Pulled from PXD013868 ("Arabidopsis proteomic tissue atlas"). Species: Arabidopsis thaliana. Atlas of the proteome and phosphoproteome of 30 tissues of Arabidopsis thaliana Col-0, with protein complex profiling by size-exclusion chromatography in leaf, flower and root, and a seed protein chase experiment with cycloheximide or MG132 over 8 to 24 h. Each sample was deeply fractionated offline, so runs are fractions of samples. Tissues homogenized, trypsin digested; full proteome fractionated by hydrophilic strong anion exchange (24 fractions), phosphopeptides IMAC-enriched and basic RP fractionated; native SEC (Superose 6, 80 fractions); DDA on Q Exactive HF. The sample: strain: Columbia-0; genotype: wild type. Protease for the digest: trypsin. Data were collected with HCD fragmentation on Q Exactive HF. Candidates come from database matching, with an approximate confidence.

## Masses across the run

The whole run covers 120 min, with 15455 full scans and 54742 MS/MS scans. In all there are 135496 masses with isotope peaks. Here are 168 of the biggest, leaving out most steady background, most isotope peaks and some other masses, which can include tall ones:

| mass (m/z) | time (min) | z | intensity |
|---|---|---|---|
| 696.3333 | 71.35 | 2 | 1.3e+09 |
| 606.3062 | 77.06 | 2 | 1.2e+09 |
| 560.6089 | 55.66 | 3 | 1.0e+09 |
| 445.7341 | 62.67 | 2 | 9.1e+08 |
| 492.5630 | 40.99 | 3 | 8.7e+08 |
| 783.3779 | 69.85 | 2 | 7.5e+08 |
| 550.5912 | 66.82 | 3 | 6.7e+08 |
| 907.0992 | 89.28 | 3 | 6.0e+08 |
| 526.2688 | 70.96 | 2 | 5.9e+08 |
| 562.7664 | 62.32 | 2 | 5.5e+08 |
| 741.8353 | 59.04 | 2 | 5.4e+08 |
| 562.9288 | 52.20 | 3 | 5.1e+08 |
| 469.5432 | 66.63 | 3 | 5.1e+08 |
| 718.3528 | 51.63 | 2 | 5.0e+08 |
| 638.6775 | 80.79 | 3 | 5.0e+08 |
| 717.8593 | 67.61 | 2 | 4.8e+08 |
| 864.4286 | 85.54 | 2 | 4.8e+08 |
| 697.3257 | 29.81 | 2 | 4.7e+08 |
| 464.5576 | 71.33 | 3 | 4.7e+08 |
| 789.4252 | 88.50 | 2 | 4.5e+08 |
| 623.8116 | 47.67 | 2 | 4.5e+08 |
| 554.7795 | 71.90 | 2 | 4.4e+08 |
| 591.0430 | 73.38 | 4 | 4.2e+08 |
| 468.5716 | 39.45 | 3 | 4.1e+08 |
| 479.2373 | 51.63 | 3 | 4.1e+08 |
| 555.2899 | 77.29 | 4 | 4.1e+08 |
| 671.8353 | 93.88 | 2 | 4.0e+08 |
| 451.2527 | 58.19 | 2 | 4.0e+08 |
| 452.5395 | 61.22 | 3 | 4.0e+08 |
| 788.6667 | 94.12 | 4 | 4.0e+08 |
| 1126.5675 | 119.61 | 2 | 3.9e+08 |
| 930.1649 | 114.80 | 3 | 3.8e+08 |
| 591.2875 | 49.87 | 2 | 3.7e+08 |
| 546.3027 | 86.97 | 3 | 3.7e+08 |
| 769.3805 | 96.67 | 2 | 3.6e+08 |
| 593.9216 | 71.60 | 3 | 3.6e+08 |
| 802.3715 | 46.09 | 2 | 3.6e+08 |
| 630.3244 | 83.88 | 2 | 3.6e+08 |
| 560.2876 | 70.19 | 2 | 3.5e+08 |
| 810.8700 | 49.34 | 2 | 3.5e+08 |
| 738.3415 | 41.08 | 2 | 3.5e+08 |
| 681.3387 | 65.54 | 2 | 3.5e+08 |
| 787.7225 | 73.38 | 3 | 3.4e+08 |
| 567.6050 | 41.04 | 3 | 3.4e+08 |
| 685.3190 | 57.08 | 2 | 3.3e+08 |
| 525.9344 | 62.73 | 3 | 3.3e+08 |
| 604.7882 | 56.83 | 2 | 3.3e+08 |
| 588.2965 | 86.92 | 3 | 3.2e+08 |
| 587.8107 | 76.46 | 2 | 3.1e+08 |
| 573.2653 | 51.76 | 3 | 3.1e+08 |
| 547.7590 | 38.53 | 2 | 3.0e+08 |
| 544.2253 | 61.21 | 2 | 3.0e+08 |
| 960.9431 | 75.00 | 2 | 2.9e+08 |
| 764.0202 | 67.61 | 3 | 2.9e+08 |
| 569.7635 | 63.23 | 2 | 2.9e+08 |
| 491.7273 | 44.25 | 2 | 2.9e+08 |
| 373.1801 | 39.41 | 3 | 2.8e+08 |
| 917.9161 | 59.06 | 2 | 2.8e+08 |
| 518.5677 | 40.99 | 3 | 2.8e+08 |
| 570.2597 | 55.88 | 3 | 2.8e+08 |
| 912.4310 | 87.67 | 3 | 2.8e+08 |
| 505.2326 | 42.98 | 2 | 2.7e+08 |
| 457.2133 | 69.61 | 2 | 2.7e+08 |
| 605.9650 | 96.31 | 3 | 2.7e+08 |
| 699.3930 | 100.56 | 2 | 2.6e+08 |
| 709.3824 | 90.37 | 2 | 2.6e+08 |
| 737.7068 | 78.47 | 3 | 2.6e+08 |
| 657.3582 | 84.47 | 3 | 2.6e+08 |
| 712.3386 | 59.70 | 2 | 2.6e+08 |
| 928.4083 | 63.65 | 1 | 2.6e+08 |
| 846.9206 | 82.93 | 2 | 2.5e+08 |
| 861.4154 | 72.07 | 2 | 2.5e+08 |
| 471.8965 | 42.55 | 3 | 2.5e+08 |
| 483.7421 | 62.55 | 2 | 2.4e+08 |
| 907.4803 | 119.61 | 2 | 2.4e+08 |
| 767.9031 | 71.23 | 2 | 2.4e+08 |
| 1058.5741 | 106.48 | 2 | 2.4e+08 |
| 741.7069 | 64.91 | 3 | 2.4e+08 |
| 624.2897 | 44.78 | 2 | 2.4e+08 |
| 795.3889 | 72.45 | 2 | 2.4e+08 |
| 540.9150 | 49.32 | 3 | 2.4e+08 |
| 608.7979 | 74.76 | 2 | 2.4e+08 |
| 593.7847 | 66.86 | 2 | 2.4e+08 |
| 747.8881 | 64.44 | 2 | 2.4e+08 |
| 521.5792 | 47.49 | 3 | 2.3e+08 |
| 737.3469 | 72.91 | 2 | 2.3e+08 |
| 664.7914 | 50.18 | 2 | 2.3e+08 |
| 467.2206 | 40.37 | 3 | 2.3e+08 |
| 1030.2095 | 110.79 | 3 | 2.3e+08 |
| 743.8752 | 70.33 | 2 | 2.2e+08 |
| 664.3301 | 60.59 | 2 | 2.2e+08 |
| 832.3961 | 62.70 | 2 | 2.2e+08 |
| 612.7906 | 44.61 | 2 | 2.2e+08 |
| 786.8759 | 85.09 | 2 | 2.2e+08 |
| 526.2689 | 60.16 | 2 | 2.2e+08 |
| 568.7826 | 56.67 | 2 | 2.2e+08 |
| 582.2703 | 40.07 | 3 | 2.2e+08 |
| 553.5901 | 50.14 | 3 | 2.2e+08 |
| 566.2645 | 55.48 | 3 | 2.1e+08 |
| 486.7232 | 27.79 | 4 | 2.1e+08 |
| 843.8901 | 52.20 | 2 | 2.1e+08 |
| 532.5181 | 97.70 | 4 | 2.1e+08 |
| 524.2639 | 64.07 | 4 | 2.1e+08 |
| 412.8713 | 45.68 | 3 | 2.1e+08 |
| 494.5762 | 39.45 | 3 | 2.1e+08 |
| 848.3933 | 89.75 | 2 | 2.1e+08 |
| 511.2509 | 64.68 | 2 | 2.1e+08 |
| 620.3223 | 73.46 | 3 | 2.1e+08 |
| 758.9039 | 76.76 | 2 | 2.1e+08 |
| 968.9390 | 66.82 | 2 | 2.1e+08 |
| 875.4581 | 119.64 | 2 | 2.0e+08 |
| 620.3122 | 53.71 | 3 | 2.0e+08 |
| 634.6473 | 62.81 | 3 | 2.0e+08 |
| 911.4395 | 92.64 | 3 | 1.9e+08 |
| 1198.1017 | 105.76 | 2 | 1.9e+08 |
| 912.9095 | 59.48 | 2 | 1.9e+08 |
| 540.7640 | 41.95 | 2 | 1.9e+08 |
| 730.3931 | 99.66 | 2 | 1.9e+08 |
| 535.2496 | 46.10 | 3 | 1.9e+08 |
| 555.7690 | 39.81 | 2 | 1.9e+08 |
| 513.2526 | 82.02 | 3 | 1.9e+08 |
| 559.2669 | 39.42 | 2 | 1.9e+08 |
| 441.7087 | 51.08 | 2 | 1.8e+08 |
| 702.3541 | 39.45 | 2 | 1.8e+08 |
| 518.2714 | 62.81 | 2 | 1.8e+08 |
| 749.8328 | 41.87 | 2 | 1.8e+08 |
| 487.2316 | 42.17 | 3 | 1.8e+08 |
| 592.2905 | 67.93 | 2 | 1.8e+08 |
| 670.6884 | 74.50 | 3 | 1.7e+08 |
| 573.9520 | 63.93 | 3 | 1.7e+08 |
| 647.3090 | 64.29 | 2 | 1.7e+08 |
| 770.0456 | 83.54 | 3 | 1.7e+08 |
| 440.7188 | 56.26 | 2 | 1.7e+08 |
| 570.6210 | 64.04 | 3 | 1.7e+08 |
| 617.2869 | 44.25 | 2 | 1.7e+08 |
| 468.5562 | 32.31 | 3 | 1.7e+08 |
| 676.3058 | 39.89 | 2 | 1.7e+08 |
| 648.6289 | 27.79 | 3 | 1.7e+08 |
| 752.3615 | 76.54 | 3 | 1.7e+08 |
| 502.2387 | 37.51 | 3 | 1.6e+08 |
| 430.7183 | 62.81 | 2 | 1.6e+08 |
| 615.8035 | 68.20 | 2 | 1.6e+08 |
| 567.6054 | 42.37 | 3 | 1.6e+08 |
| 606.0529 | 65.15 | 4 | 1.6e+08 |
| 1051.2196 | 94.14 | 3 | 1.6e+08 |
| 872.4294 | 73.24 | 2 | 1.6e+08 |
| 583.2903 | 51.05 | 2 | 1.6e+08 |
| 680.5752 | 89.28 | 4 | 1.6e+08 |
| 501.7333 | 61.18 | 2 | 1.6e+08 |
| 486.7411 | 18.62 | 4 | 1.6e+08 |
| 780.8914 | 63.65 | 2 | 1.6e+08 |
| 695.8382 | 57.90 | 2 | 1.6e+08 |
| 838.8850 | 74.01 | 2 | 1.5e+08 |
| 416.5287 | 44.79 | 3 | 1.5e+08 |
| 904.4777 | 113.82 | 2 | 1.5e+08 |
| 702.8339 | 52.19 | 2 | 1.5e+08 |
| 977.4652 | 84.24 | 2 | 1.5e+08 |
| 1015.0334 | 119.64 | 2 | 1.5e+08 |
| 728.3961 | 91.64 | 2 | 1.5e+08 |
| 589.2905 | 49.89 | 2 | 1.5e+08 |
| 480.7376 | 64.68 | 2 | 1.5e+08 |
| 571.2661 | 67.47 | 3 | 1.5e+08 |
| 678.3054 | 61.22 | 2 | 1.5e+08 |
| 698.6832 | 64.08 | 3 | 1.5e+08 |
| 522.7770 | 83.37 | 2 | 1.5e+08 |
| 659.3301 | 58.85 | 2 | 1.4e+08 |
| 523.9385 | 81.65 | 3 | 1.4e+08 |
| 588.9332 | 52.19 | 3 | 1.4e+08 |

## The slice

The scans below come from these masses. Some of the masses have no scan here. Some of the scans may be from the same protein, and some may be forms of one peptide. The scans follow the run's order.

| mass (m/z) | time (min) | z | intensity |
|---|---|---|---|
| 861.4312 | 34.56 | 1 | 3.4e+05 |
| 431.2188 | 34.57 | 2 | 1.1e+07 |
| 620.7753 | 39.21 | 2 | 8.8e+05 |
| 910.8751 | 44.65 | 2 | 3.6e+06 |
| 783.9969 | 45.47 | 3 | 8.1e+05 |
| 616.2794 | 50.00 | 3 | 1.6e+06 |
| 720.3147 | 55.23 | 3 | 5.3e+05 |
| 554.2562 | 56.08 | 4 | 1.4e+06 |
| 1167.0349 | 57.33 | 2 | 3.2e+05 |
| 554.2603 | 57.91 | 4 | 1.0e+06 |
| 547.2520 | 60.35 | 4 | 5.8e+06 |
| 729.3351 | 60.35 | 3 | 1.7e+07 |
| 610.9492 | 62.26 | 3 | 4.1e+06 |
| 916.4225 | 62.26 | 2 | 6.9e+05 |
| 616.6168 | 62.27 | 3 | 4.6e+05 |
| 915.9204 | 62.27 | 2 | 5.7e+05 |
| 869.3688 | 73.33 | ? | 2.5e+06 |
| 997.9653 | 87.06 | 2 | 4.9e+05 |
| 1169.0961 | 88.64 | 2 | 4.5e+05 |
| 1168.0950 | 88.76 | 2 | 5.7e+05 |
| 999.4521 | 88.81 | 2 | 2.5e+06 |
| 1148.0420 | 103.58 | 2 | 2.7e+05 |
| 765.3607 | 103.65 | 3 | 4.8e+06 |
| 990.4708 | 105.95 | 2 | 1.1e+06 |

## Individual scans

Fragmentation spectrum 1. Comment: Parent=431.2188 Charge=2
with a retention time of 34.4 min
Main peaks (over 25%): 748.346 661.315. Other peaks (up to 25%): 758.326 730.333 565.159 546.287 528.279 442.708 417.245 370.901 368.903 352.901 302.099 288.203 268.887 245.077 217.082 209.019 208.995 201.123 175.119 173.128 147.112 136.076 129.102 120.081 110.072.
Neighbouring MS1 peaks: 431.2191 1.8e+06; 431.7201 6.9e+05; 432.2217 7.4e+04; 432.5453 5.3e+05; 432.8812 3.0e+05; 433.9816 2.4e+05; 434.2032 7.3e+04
ID: ISDEELR (near certain)
Peak assignments: a2 (173.128); y1 (175.119); b2 (201.123); internal-DE-CO (217.082); internal-DE (245.077); y2 (288.203); y3 (417.245); y4-H2O (528.279); y4 (546.287); y5 (661.315); y6-H2O (730.333); y6 (748.346)

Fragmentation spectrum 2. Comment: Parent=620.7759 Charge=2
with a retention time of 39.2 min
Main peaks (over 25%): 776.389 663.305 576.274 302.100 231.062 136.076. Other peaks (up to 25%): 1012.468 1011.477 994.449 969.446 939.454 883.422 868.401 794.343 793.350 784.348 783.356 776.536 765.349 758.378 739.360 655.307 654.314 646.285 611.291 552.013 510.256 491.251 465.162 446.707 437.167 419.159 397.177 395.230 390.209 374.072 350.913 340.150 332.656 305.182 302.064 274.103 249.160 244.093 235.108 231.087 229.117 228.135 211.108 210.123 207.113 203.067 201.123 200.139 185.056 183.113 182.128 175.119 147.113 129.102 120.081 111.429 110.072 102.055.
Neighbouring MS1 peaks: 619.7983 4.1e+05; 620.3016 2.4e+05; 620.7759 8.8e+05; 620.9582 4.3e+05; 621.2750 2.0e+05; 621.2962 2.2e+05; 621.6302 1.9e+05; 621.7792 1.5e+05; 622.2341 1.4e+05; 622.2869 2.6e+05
ID: DDAYLSGETNR (near certain)
Peak assignments: imm(E) (102.055); imm(Y) (136.076); y1 (175.119); internal-LS-H2O (183.113); internal-LS (201.123); a2 (203.067); internal-AY-CO (207.113); b2 (231.062); internal-AY (235.108); a3 (274.103); b3 (302.100); y3 (390.209); a4 (437.167); b4 (465.162); y5 (576.274); y6-NH3 (646.285); y6 (663.305); y7-H2O (758.378); y7 (776.389); y8 (939.454)

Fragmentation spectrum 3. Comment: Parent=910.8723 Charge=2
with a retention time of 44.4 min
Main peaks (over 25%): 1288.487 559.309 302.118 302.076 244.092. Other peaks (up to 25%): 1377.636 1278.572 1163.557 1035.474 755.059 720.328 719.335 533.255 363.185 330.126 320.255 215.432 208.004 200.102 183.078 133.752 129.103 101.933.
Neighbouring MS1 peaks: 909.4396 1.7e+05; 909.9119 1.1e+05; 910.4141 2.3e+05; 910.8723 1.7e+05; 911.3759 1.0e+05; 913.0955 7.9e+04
ID: no peptide assigned

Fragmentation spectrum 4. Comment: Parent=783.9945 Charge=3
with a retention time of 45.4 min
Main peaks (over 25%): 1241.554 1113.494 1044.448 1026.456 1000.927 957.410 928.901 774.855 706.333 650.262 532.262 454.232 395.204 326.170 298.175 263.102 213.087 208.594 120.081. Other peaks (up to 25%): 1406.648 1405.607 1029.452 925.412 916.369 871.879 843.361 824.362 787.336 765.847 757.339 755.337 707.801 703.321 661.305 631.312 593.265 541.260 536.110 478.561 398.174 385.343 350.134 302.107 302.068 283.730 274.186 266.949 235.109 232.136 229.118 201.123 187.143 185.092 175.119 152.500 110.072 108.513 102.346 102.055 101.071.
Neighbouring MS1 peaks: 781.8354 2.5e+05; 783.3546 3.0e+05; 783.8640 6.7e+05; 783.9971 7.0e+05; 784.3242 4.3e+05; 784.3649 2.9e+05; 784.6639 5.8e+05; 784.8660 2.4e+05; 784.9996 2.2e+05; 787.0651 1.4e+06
ID: FDSSGGGGGDVNDGVLEHGGGGSC[Carbamidomethyl]R (near certain)
Peak assignments: imm(E) (102.055); imm(H) (110.072); imm(F) (120.081); y1 (175.119); a2 (235.109); b2 (263.102); b3 (350.134); y12 2+ (593.265); y7 (650.262); y14 2+ (707.801); y15 2+ (757.339); y8 (787.336); y17 2+ (843.361); y18 2+ (871.879); y9 (916.369); y20 2+ (928.901); y21 2+ (957.410); y22 2+ (1000.927); y10 (1029.452); y23 2+ (1044.448)

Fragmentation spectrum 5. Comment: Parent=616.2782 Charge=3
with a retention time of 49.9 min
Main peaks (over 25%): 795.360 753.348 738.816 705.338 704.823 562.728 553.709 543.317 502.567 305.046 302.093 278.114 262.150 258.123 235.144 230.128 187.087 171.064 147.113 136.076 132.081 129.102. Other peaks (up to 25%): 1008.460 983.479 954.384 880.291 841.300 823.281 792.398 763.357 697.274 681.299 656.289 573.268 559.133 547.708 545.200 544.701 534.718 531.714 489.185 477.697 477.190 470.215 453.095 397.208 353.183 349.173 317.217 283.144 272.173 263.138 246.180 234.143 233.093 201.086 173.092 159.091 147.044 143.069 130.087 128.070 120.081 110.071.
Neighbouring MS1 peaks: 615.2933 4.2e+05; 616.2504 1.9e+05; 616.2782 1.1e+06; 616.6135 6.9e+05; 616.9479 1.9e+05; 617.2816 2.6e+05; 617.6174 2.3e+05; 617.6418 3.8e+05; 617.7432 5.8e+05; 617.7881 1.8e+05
ID: AWLDSEHDTSPM[Oxidation]TNVK (near certain)
Peak assignments: imm(H) (110.071); y1-H2O (129.102); y1-NH3 (130.087); y1 (147.113); imm(W) (159.091); a2 (230.128); y2 (246.180); b2 (258.123); y6 2+ (353.183); b8 2+ (477.697); b10-H2O 2+ (562.728); b5 (573.268); y12 2+ (681.299); y13 2+ (738.816); y14-CH4SO 2+ (763.357); y7 (792.398); y14 2+ (795.360); b8 (954.384); y9 (1008.460)

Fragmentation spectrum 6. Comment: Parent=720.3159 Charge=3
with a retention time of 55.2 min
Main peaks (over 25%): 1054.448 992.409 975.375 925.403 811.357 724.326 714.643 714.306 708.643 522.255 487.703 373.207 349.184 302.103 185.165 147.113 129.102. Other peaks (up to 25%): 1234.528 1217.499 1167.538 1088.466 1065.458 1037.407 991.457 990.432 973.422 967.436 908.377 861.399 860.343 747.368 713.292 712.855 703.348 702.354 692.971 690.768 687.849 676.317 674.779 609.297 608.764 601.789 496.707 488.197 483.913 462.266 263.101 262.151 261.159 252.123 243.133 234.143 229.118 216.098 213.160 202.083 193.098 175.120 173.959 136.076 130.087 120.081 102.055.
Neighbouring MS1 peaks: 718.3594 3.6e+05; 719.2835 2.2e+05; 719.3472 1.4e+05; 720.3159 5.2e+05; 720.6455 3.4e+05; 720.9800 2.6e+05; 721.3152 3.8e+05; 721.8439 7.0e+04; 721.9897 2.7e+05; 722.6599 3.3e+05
ID: QSGGREDFDIENSDM[Oxidation]LSSR (near certain)
Peak assignments: imm(E) (102.055); imm(F) (120.081); y1 (175.120); internal-NS (202.083); b2 (216.098); internal-DI (229.118); internal-IE (243.133); y2 (262.151); internal-DF (263.101); y3 (349.184); y4 (462.266); b9-H2O 2+ (487.703); b9-NH3 2+ (488.197); b9 2+ (496.707); b11-H2O 2+ (608.764); y5 (609.297); b12 2+ (674.779); b7-NH3 (713.292); precursor-H2O 3+ (714.306); precursor-NH3 3+ (714.643); y6 (724.326); y7 (811.357); b8-NH3 (860.343); y8-NH3 (908.377); y8 (925.403); b9-NH3 (975.375); b9 (992.409); y9-NH3 (1037.407); y9 (1054.448); b10-NH3 (1088.466); y10 (1167.538); b11-NH3 (1217.499); b11 (1234.528)

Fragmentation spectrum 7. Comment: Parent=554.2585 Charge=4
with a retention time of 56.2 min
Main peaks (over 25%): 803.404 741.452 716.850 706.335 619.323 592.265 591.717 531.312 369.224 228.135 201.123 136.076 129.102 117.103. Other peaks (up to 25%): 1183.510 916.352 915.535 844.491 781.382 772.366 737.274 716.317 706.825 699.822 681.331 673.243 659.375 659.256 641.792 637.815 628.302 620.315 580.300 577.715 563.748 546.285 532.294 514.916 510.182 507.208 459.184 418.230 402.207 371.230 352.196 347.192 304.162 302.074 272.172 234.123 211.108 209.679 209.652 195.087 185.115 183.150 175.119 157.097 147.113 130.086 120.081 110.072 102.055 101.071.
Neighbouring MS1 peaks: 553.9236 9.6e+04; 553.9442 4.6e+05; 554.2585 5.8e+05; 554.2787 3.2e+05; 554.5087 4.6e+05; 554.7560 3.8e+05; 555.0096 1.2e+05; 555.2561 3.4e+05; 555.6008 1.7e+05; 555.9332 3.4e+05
ID: GHDYRDDGPLGVEPSSYPPR (near certain)
Peak assignments: imm(E) (102.055); imm(H) (110.072); imm(Y) (136.076); y1 (175.119); y3 2+ (185.115); b2 (195.087); y2 (272.172); y3-NH3 (352.196); y3 (369.224); y7 2+ (402.207); b9 2+ (507.208); y4 (532.294); b10 2+ (563.748); b11 2+ (592.265); y5 (619.323); b12 2+ (641.792); y7 (803.404); b8 (916.352); b11 (1183.510)

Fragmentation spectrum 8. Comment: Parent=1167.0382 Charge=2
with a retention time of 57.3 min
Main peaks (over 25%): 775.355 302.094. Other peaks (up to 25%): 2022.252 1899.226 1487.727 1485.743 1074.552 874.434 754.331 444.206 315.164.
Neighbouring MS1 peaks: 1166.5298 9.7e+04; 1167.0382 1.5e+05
ID: NSLESGNGSPEANSLVGNDENVK selected as M+2 (toss-up) / NSLESGN[Deamidated]GSPEANSLVGNDENVK selected as M+1 (long shot)
Either deamidation, or the instrument picked a heavier isotope.
Peak assignments (first sequence): b3 (315.164); b4 (444.206); y7 (775.355); y8 (874.434); y10 (1074.552); y14 (1485.743)

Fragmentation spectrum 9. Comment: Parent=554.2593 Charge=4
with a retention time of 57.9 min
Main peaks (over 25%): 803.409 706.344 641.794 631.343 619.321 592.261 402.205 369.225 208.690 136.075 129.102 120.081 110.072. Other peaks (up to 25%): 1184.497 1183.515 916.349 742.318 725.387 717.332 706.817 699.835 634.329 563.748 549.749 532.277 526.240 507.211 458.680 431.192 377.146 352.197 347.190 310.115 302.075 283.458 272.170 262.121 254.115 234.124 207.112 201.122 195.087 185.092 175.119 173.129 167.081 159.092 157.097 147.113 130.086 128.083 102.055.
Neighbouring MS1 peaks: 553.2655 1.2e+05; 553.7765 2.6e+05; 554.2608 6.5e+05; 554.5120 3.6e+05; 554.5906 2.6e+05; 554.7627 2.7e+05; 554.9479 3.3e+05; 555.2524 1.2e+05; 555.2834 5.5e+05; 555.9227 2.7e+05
Same precursor as scan 7, but 2 min later. Shared peaks include scan 7's b11 2+, b12 2+, y1, y2, y3, y5, y7 and y7 2+.
ID: GHDYRDDGPLGVEPSSYPPR (near certain)
Peak assignments: imm(E) (102.055); imm(H) (110.072); internal-GV-CO (129.102); imm(Y) (136.075); internal-GV (157.097); internal-PS-H2O (167.081); y1 (175.119); internal-PS (185.092); b2 (195.087); y2 (272.170); b3 (310.115); y3-NH3 (352.197); y3 (369.225); y7 2+ (402.205); b8 2+ (458.680); b9 2+ (507.211); b10 2+ (563.748); b11 2+ (592.261); y5 (619.321); b12 2+ (641.794); y6 (706.344); y7 (803.409); b8 (916.349); b11 (1183.515)

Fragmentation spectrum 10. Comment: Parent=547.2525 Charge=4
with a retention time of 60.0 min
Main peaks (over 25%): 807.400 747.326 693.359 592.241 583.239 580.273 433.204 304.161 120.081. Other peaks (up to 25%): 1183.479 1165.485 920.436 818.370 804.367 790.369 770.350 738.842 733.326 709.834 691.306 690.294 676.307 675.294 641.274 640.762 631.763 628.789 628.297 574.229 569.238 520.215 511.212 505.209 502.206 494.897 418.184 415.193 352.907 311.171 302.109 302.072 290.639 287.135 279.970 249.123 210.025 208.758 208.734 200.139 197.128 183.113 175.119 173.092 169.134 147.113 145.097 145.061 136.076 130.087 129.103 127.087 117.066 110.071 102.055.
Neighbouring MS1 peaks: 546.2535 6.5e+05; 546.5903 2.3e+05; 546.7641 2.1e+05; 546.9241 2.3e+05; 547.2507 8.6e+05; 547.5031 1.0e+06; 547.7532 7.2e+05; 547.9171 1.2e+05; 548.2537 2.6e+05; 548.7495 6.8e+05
ID: SGPGYEHGHSSSPVNLFEER (near certain)
Peak assignments: imm(E) (102.055); imm(H) (110.071); a2 (117.066); imm(F) (120.081); imm(Y) (136.076); b2 (145.061); internal-PV-CO (169.134); y1 (175.119); internal-PV (197.128); y2-NH3 (287.135); y4 2+ (290.639); y2 (304.161); internal-PVN (311.171); y3-H2O (415.193); y3 (433.204); b10 2+ (505.209); y4 (580.273); b12-H2O 2+ (583.239); b12 2+ (592.241); b13-H2O 2+ (631.763); b13 2+ (640.762); y5 (693.359); b15 2+ (747.326); y6-NH3 (790.369); y6 (807.400); b12 (1183.479)

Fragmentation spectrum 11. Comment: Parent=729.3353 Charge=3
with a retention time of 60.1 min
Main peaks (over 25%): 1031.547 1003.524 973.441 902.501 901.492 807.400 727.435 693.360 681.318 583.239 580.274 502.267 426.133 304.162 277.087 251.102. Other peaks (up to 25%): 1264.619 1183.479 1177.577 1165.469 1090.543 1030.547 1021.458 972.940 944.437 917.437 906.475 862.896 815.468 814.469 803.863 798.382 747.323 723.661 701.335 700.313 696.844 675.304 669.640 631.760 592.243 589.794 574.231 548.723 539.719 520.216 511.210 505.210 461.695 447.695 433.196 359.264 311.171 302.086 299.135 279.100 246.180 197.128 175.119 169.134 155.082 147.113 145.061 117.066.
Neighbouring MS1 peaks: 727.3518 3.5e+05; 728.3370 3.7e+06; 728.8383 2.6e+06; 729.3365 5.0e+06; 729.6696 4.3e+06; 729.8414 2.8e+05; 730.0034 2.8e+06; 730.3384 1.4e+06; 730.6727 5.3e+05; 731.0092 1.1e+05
Same neutral mass as scan 10, at another charge and at about the same time. Recurring here: that scan's b12 2+, b15 2+, y1, y2, y3, y4, y5 and y6.
ID: SGPGYEHGHSSSPVNLFEER (near certain)
Peak assignments: a2 (117.066); b2 (145.061); internal-GP (155.082); internal-PV-CO (169.134); y1 (175.119); internal-PV (197.128); b4 (299.135); y2 (304.162); internal-PVN (311.171); y3 (433.196); b9 2+ (461.695); y8 2+ (502.267); b10 2+ (505.210); b11-H2O 2+ (539.719); b11 2+ (548.723); y4 (580.274); b12-H2O 2+ (583.239); b12 2+ (592.243); b13-H2O 2+ (631.760); y18 3+ (681.318); y5 (693.360); y12 2+ (701.335); precursor-NH3 3+ (723.661); b15 2+ (747.323); y14 2+ (798.382); b16 2+ (803.863); y6 (807.400); y15 2+ (862.896); y7 (906.475); y16 2+ (944.437); y17 2+ (972.940); y17 2+ 13C (973.441); y8 (1003.524); y18 2+ (1021.458); y9 (1090.543); b12-H2O (1165.469); y10 (1177.577); b12 (1183.479); y11 (1264.619)

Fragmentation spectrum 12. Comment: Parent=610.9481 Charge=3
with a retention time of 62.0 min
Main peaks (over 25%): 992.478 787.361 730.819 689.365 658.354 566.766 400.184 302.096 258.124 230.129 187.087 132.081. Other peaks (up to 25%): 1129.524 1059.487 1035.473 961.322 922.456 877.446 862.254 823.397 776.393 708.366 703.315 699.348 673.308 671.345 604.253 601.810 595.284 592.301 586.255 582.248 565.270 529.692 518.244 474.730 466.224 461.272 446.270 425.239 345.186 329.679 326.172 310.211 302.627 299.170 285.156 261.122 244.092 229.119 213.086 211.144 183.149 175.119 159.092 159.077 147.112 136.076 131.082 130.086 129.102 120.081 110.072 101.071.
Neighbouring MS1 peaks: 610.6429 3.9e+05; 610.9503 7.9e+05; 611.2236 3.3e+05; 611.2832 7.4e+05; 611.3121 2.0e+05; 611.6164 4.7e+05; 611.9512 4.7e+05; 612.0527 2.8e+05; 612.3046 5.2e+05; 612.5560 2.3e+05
Compared with scan 5, this peptide measures about 15.99 Da lighter. Recurring here: that scan's b2 and y1. Shifted by that mass, divided by the ion's charge: scan 5's y6 2+ to 345.186, y7 to 776.393, y9 to 992.478, y12 2+ to 673.308, y13 2+ to 730.819.
ID: AWLDSEHDTSPMTNVK (near certain)
Peak assignments: imm(H) (110.072); y1-H2O (129.102); y1-NH3 (130.086); y1 (147.112); imm(W) (159.092); internal-LD (229.119); a2 (230.129); b2 (258.124); y6 2+ (345.186); y4 (461.272); y10 2+ (565.270); y12 2+ (673.308); y6 (689.365); y13 2+ (730.819); y7 (776.393); y14 2+ (787.361); y8 (877.446); y9 (992.478); y10 (1129.524)
Further peaks fit a co-eluting peptide: HEHEAVLDQIPDAVTR/3 at m/z 610.64, with y1 (175.119); y4 (446.270); y6 (658.354); b6 (703.315); b9 (1059.487)

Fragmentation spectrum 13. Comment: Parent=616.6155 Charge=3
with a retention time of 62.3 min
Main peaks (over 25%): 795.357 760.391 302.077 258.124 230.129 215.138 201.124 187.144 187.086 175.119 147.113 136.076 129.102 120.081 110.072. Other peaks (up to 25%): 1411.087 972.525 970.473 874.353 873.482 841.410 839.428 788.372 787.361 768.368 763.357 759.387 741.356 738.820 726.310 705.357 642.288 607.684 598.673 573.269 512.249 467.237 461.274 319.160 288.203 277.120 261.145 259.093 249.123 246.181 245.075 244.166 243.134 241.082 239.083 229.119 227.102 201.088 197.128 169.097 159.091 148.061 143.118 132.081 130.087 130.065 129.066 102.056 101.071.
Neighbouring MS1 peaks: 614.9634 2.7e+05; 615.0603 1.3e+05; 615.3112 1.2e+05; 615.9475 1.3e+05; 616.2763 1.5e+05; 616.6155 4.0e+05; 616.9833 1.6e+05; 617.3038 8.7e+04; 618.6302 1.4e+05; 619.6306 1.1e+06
ID: AWLDSEHDTSPM[Oxidation]TNVK selected as M+1 (very likely)
Peak assignments: imm(E) (102.056); imm(H) (110.072); y1-H2O (129.102); y1-NH3 (130.087); y1 (147.113); imm(W) (159.091); a2 (230.129); y2 (246.181); b2 (258.124); y4 (461.274); b5 (573.269); y6 (705.357); y13 2+ (738.820); y14-CH4SO 2+ (763.357); y14 2+ (795.357)

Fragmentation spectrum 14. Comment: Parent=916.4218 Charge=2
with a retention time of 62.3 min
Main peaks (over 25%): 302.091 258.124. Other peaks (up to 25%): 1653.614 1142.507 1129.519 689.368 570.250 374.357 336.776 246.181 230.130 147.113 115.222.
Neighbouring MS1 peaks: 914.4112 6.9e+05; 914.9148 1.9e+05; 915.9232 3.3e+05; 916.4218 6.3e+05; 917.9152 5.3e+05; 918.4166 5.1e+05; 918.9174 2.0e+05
ID: AWLDSEHDTSPMTNVK selected as M+1 (very likely)
Peak assignments: y1 (147.113); a2 (230.130); y2 (246.181); b2 (258.124); y6 (689.368)

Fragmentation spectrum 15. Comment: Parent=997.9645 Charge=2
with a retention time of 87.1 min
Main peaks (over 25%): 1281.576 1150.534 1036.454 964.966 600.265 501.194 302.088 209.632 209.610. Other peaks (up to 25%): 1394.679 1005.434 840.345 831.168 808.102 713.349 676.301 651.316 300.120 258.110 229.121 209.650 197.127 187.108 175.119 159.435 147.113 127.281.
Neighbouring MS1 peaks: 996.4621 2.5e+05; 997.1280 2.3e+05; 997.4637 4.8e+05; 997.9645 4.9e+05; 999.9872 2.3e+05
ID: NEQEVIMEELQSAM[Oxidation]AQK selected as M+1 (very likely)
Peak assignments: y1 (147.113); b4 (501.194); b5 (600.265); y6 (651.316); b6 (713.349); y10 (1150.534); y11 (1281.576); y12 (1394.679)

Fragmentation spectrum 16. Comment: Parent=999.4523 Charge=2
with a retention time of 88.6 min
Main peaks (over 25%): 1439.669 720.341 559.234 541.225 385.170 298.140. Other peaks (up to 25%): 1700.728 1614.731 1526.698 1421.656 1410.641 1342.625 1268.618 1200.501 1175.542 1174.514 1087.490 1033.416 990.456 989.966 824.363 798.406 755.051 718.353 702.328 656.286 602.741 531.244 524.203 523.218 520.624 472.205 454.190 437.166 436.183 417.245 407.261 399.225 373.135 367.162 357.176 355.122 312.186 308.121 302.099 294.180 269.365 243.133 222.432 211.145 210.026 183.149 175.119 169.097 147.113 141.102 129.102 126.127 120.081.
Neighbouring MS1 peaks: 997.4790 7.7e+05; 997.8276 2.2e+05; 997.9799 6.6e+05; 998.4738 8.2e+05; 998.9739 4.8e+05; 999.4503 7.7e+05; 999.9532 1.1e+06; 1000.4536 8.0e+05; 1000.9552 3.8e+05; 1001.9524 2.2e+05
ID: PAESSSPPASSSDFEDLFK (near certain)
Peak assignments: imm(F) (120.081); y1-H2O (129.102); a2 (141.102); y1 (147.113); b2 (169.097); y2 (294.180); b3 (298.140); a4 (357.176); b4-H2O (367.162); b4 (385.170); y3 (407.261); internal-SSDF (437.166); b5-H2O (454.190); b5 (472.205); b6-H2O (541.225); b6 (559.234); b7 (656.286); y13 2+ (720.341); y6 (798.406); b9 (824.363); precursor-H2O 2+ (990.456); y9 (1087.490); y10 (1174.514); b13 (1200.501); y12 (1342.625); y13-H2O (1421.656); y13 (1439.669); y14 (1526.698)

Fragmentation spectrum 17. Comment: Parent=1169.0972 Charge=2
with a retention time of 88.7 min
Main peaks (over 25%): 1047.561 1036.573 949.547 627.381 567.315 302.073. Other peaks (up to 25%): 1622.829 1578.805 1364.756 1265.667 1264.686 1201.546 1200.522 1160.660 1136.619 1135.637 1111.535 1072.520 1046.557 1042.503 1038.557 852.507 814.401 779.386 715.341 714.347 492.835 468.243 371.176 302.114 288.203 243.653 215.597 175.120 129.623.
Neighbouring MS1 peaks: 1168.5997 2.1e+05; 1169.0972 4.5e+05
ID: AGEPLVM[Oxidation]EEVEVSPPQPLEIR selected as M+2 (near certain)
Peak assignments: y1 (175.120); y2 (288.203); b5 (468.243); b6 (567.315); y5 (627.381); b7 (714.347); y7 (852.507); y8 (949.547); y9 (1036.573); y10 (1135.637); b11 (1200.522); y11 (1264.686)

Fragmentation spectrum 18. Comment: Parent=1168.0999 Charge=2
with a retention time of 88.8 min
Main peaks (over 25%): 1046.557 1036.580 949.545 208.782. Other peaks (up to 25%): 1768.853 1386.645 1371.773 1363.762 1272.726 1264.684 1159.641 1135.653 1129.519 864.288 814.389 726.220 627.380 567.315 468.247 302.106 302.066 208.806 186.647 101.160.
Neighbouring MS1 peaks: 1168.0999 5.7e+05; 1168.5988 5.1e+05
ID: AGEPLVM[Oxidation]EEVEVSPPQPLEIR (very likely)
Peak assignments: b5 (468.247); b6 (567.315); y5 (627.380); y8 (949.545); y9 (1036.580); y10 (1135.653); y11 (1264.684); y12 (1363.762); b13 (1386.645); y15 (1768.853)

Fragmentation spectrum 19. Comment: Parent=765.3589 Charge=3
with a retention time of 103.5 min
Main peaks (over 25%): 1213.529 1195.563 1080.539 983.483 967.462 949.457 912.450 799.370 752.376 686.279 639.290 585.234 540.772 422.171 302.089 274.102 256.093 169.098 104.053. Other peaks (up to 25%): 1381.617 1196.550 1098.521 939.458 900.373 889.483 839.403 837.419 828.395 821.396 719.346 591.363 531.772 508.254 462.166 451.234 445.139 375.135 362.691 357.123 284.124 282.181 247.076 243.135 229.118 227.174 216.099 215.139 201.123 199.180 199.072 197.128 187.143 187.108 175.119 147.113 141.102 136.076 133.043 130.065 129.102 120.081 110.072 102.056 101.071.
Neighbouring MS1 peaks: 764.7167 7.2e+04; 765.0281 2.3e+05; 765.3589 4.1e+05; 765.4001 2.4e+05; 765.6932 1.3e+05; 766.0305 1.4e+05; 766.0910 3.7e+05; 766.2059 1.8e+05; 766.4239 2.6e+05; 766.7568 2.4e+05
ID: DVVHGMLSQMDPALLTYC[Carbamidomethyl]DK selected as M+1 (near certain)
Peak assignments: imm(Q) (101.071); imm(M) (104.053); imm(H) (110.072); y1-H2O (129.102); imm(C(cam)) (133.043); imm(Y) (136.076); internal-PA-CO (141.102); y1 (147.113); internal-PA (169.098); a2 (187.108); internal-LT-CO (187.143); internal-LT-H2O (197.128); internal-LL-CO (199.180); internal-LS (201.123); internal-LT (215.139); internal-SQ (216.099); internal-LL (227.174); internal-MD (247.076); internal-PAL (282.181); internal-DPA (284.124); internal-QMD (375.135); y3 (422.171); b4 (451.234); internal-SQMD (462.166); b5 (508.254); y9-H2O 2+ (531.772); y9 2+ (540.772); y4 (585.234); b6 (639.290); y5 (686.279); b7 (752.376); y6 (799.370); b8-H2O (821.396); b8 (839.403); y7 (912.450); b9-H2O (949.457); b9 (967.462); y8 (983.483); y9 (1080.539); b10 (1098.521); y10 (1195.563); b11 (1213.529); b13 (1381.617)

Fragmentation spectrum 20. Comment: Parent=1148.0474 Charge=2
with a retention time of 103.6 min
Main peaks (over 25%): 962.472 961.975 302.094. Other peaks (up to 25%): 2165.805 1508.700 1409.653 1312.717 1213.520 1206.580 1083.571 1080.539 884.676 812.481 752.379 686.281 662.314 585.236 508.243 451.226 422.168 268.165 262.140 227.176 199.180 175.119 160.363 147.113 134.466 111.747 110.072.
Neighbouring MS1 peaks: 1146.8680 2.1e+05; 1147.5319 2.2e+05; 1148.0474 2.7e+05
ID: DVVHGMLSQMDPALLTYC[Carbamidomethyl]DK selected as M+2 (very likely)
Peak assignments: imm(H) (110.072); y1 (147.113); y2 (262.140); y3 (422.168); b4 (451.226); b5 (508.243); y4 (585.236); y5 (686.281); b7 (752.379); y9 (1080.539); b11 (1213.520)

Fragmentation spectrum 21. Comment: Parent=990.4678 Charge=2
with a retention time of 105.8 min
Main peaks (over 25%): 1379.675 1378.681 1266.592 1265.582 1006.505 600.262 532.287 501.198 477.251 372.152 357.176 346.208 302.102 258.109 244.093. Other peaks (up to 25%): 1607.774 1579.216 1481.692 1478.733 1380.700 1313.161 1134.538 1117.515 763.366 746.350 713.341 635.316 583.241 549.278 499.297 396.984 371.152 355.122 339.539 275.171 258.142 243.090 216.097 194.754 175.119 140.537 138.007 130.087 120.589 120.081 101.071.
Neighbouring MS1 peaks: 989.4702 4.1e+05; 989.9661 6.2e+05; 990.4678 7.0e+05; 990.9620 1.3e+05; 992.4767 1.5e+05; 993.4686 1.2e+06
ID: NEQEVIMEELQSAMAQK selected as M+2 (near certain)
Peak assignments: imm(Q) (101.071); y1-NH3 (130.087); a2 (216.097); b2 (244.093); internal-EQ (258.109); y2-NH3 (258.142); y2 (275.171); y3 (346.208); b3-NH3 (355.122); internal-QEV (357.176); b3 (372.152); y4 (477.251); b4 (501.198); b5-NH3 (583.241); b5 (600.262); y6 (635.316); b6 (713.341); y7-NH3 (746.350); y7 (763.366); y10-NH3 (1117.515); y10 (1134.538); y11 (1265.582); y11 13C (1266.592); y12 (1378.681); y12 13C (1379.675)

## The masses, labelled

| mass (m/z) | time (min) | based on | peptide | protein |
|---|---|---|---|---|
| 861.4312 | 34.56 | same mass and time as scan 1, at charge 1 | ISDEELR | G6PD6 |
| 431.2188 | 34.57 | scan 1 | ISDEELR | G6PD6 |
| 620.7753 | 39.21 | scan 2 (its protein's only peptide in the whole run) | DDAYLSGETNR | EDA16 (rests on one peptide) |
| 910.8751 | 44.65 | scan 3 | not assigned | - |
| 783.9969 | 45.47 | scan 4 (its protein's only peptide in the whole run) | FDSSGGGGGDVNDGVLEHGGGGSC[Carbamidomethyl]R | At3g25590 (Q9LI86) (rests on one peptide) |
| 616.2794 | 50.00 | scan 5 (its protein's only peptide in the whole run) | AWLDSEHDTSPM[Oxidation]TNVK | PUB33 (rests on one peptide) |
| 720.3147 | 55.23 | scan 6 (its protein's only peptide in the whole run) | QSGGREDFDIENSDM[Oxidation]LSSR | RHON1 (rests on one peptide) |
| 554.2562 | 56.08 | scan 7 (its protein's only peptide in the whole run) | GHDYRDDGPLGVEPSSYPPR | MBB18.15 (rests on one peptide) |
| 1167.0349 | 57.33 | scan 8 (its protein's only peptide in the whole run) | NSLESGNGSPEANSLVGNDENVK selected as M+2 (uncertain) | MBB18.15 (rests on one peptide) |
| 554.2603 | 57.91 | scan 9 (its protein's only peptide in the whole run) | GHDYRDDGPLGVEPSSYPPR | MBB18.15 (rests on one peptide) |
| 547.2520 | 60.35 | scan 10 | SGPGYEHGHSSSPVNLFEER | AGD5 |
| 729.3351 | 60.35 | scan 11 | SGPGYEHGHSSSPVNLFEER | AGD5 |
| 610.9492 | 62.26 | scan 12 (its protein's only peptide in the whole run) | AWLDSEHDTSPMTNVK | PUB33 (rests on one peptide) |
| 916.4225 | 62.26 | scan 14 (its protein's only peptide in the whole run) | AWLDSEHDTSPMTNVK selected as M+1 | PUB33 (rests on one peptide) |
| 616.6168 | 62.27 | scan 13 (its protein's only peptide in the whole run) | AWLDSEHDTSPM[Oxidation]TNVK selected as M+1 | PUB33 (rests on one peptide) |
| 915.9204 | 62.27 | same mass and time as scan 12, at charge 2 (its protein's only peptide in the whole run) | AWLDSEHDTSPMTNVK | PUB33 (rests on one peptide) |
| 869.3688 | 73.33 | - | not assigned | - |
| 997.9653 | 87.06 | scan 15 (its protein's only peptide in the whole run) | NEQEVIMEELQSAM[Oxidation]AQK selected as M+1 | PUB33 (rests on one peptide) |
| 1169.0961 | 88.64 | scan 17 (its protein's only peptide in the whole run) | AGEPLVM[Oxidation]EEVEVSPPQPLEIR selected as M+2 | At5g24760 (rests on one peptide) |
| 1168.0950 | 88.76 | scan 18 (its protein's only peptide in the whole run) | AGEPLVM[Oxidation]EEVEVSPPQPLEIR | At5g24760 (rests on one peptide) |
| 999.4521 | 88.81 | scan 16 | PAESSSPPASSSDFEDLFK | AGD5 |
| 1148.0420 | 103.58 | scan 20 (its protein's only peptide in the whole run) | DVVHGMLSQMDPALLTYC[Carbamidomethyl]DK selected as M+2 | At1g05910 (rests on one peptide) |
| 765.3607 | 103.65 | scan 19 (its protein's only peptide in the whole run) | DVVHGMLSQMDPALLTYC[Carbamidomethyl]DK selected as M+1 | At1g05910 (rests on one peptide) |
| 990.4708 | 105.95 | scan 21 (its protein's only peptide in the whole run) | NEQEVIMEELQSAMAQK selected as M+2 | PUB33 (rests on one peptide) |

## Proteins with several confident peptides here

- Scans 5, 12, 13, 14, 15 and 21: 2 peptides of U-box domain-containing protein 33 (PUB33, Q8GUH1). These scans cover residues 383-399 and 795-810 of its 834 residues.
- Scans 7, 8 and 9: 2 peptides of Proline-rich spliceosome-associated (PSP) family protein / zinc knuckle (CCHC-type) family protein (MBB18.15, Q93YW4). These scans cover residues 22-44 and 425-444 of its 532 residues.
- Scans 10, 11 and 16: 2 peptides of ADP-ribosylation factor GTPase-activating protein AGD5 (AGD5, Q9FL69). These scans cover residues 146-165 and 280-298 of its 483 residues.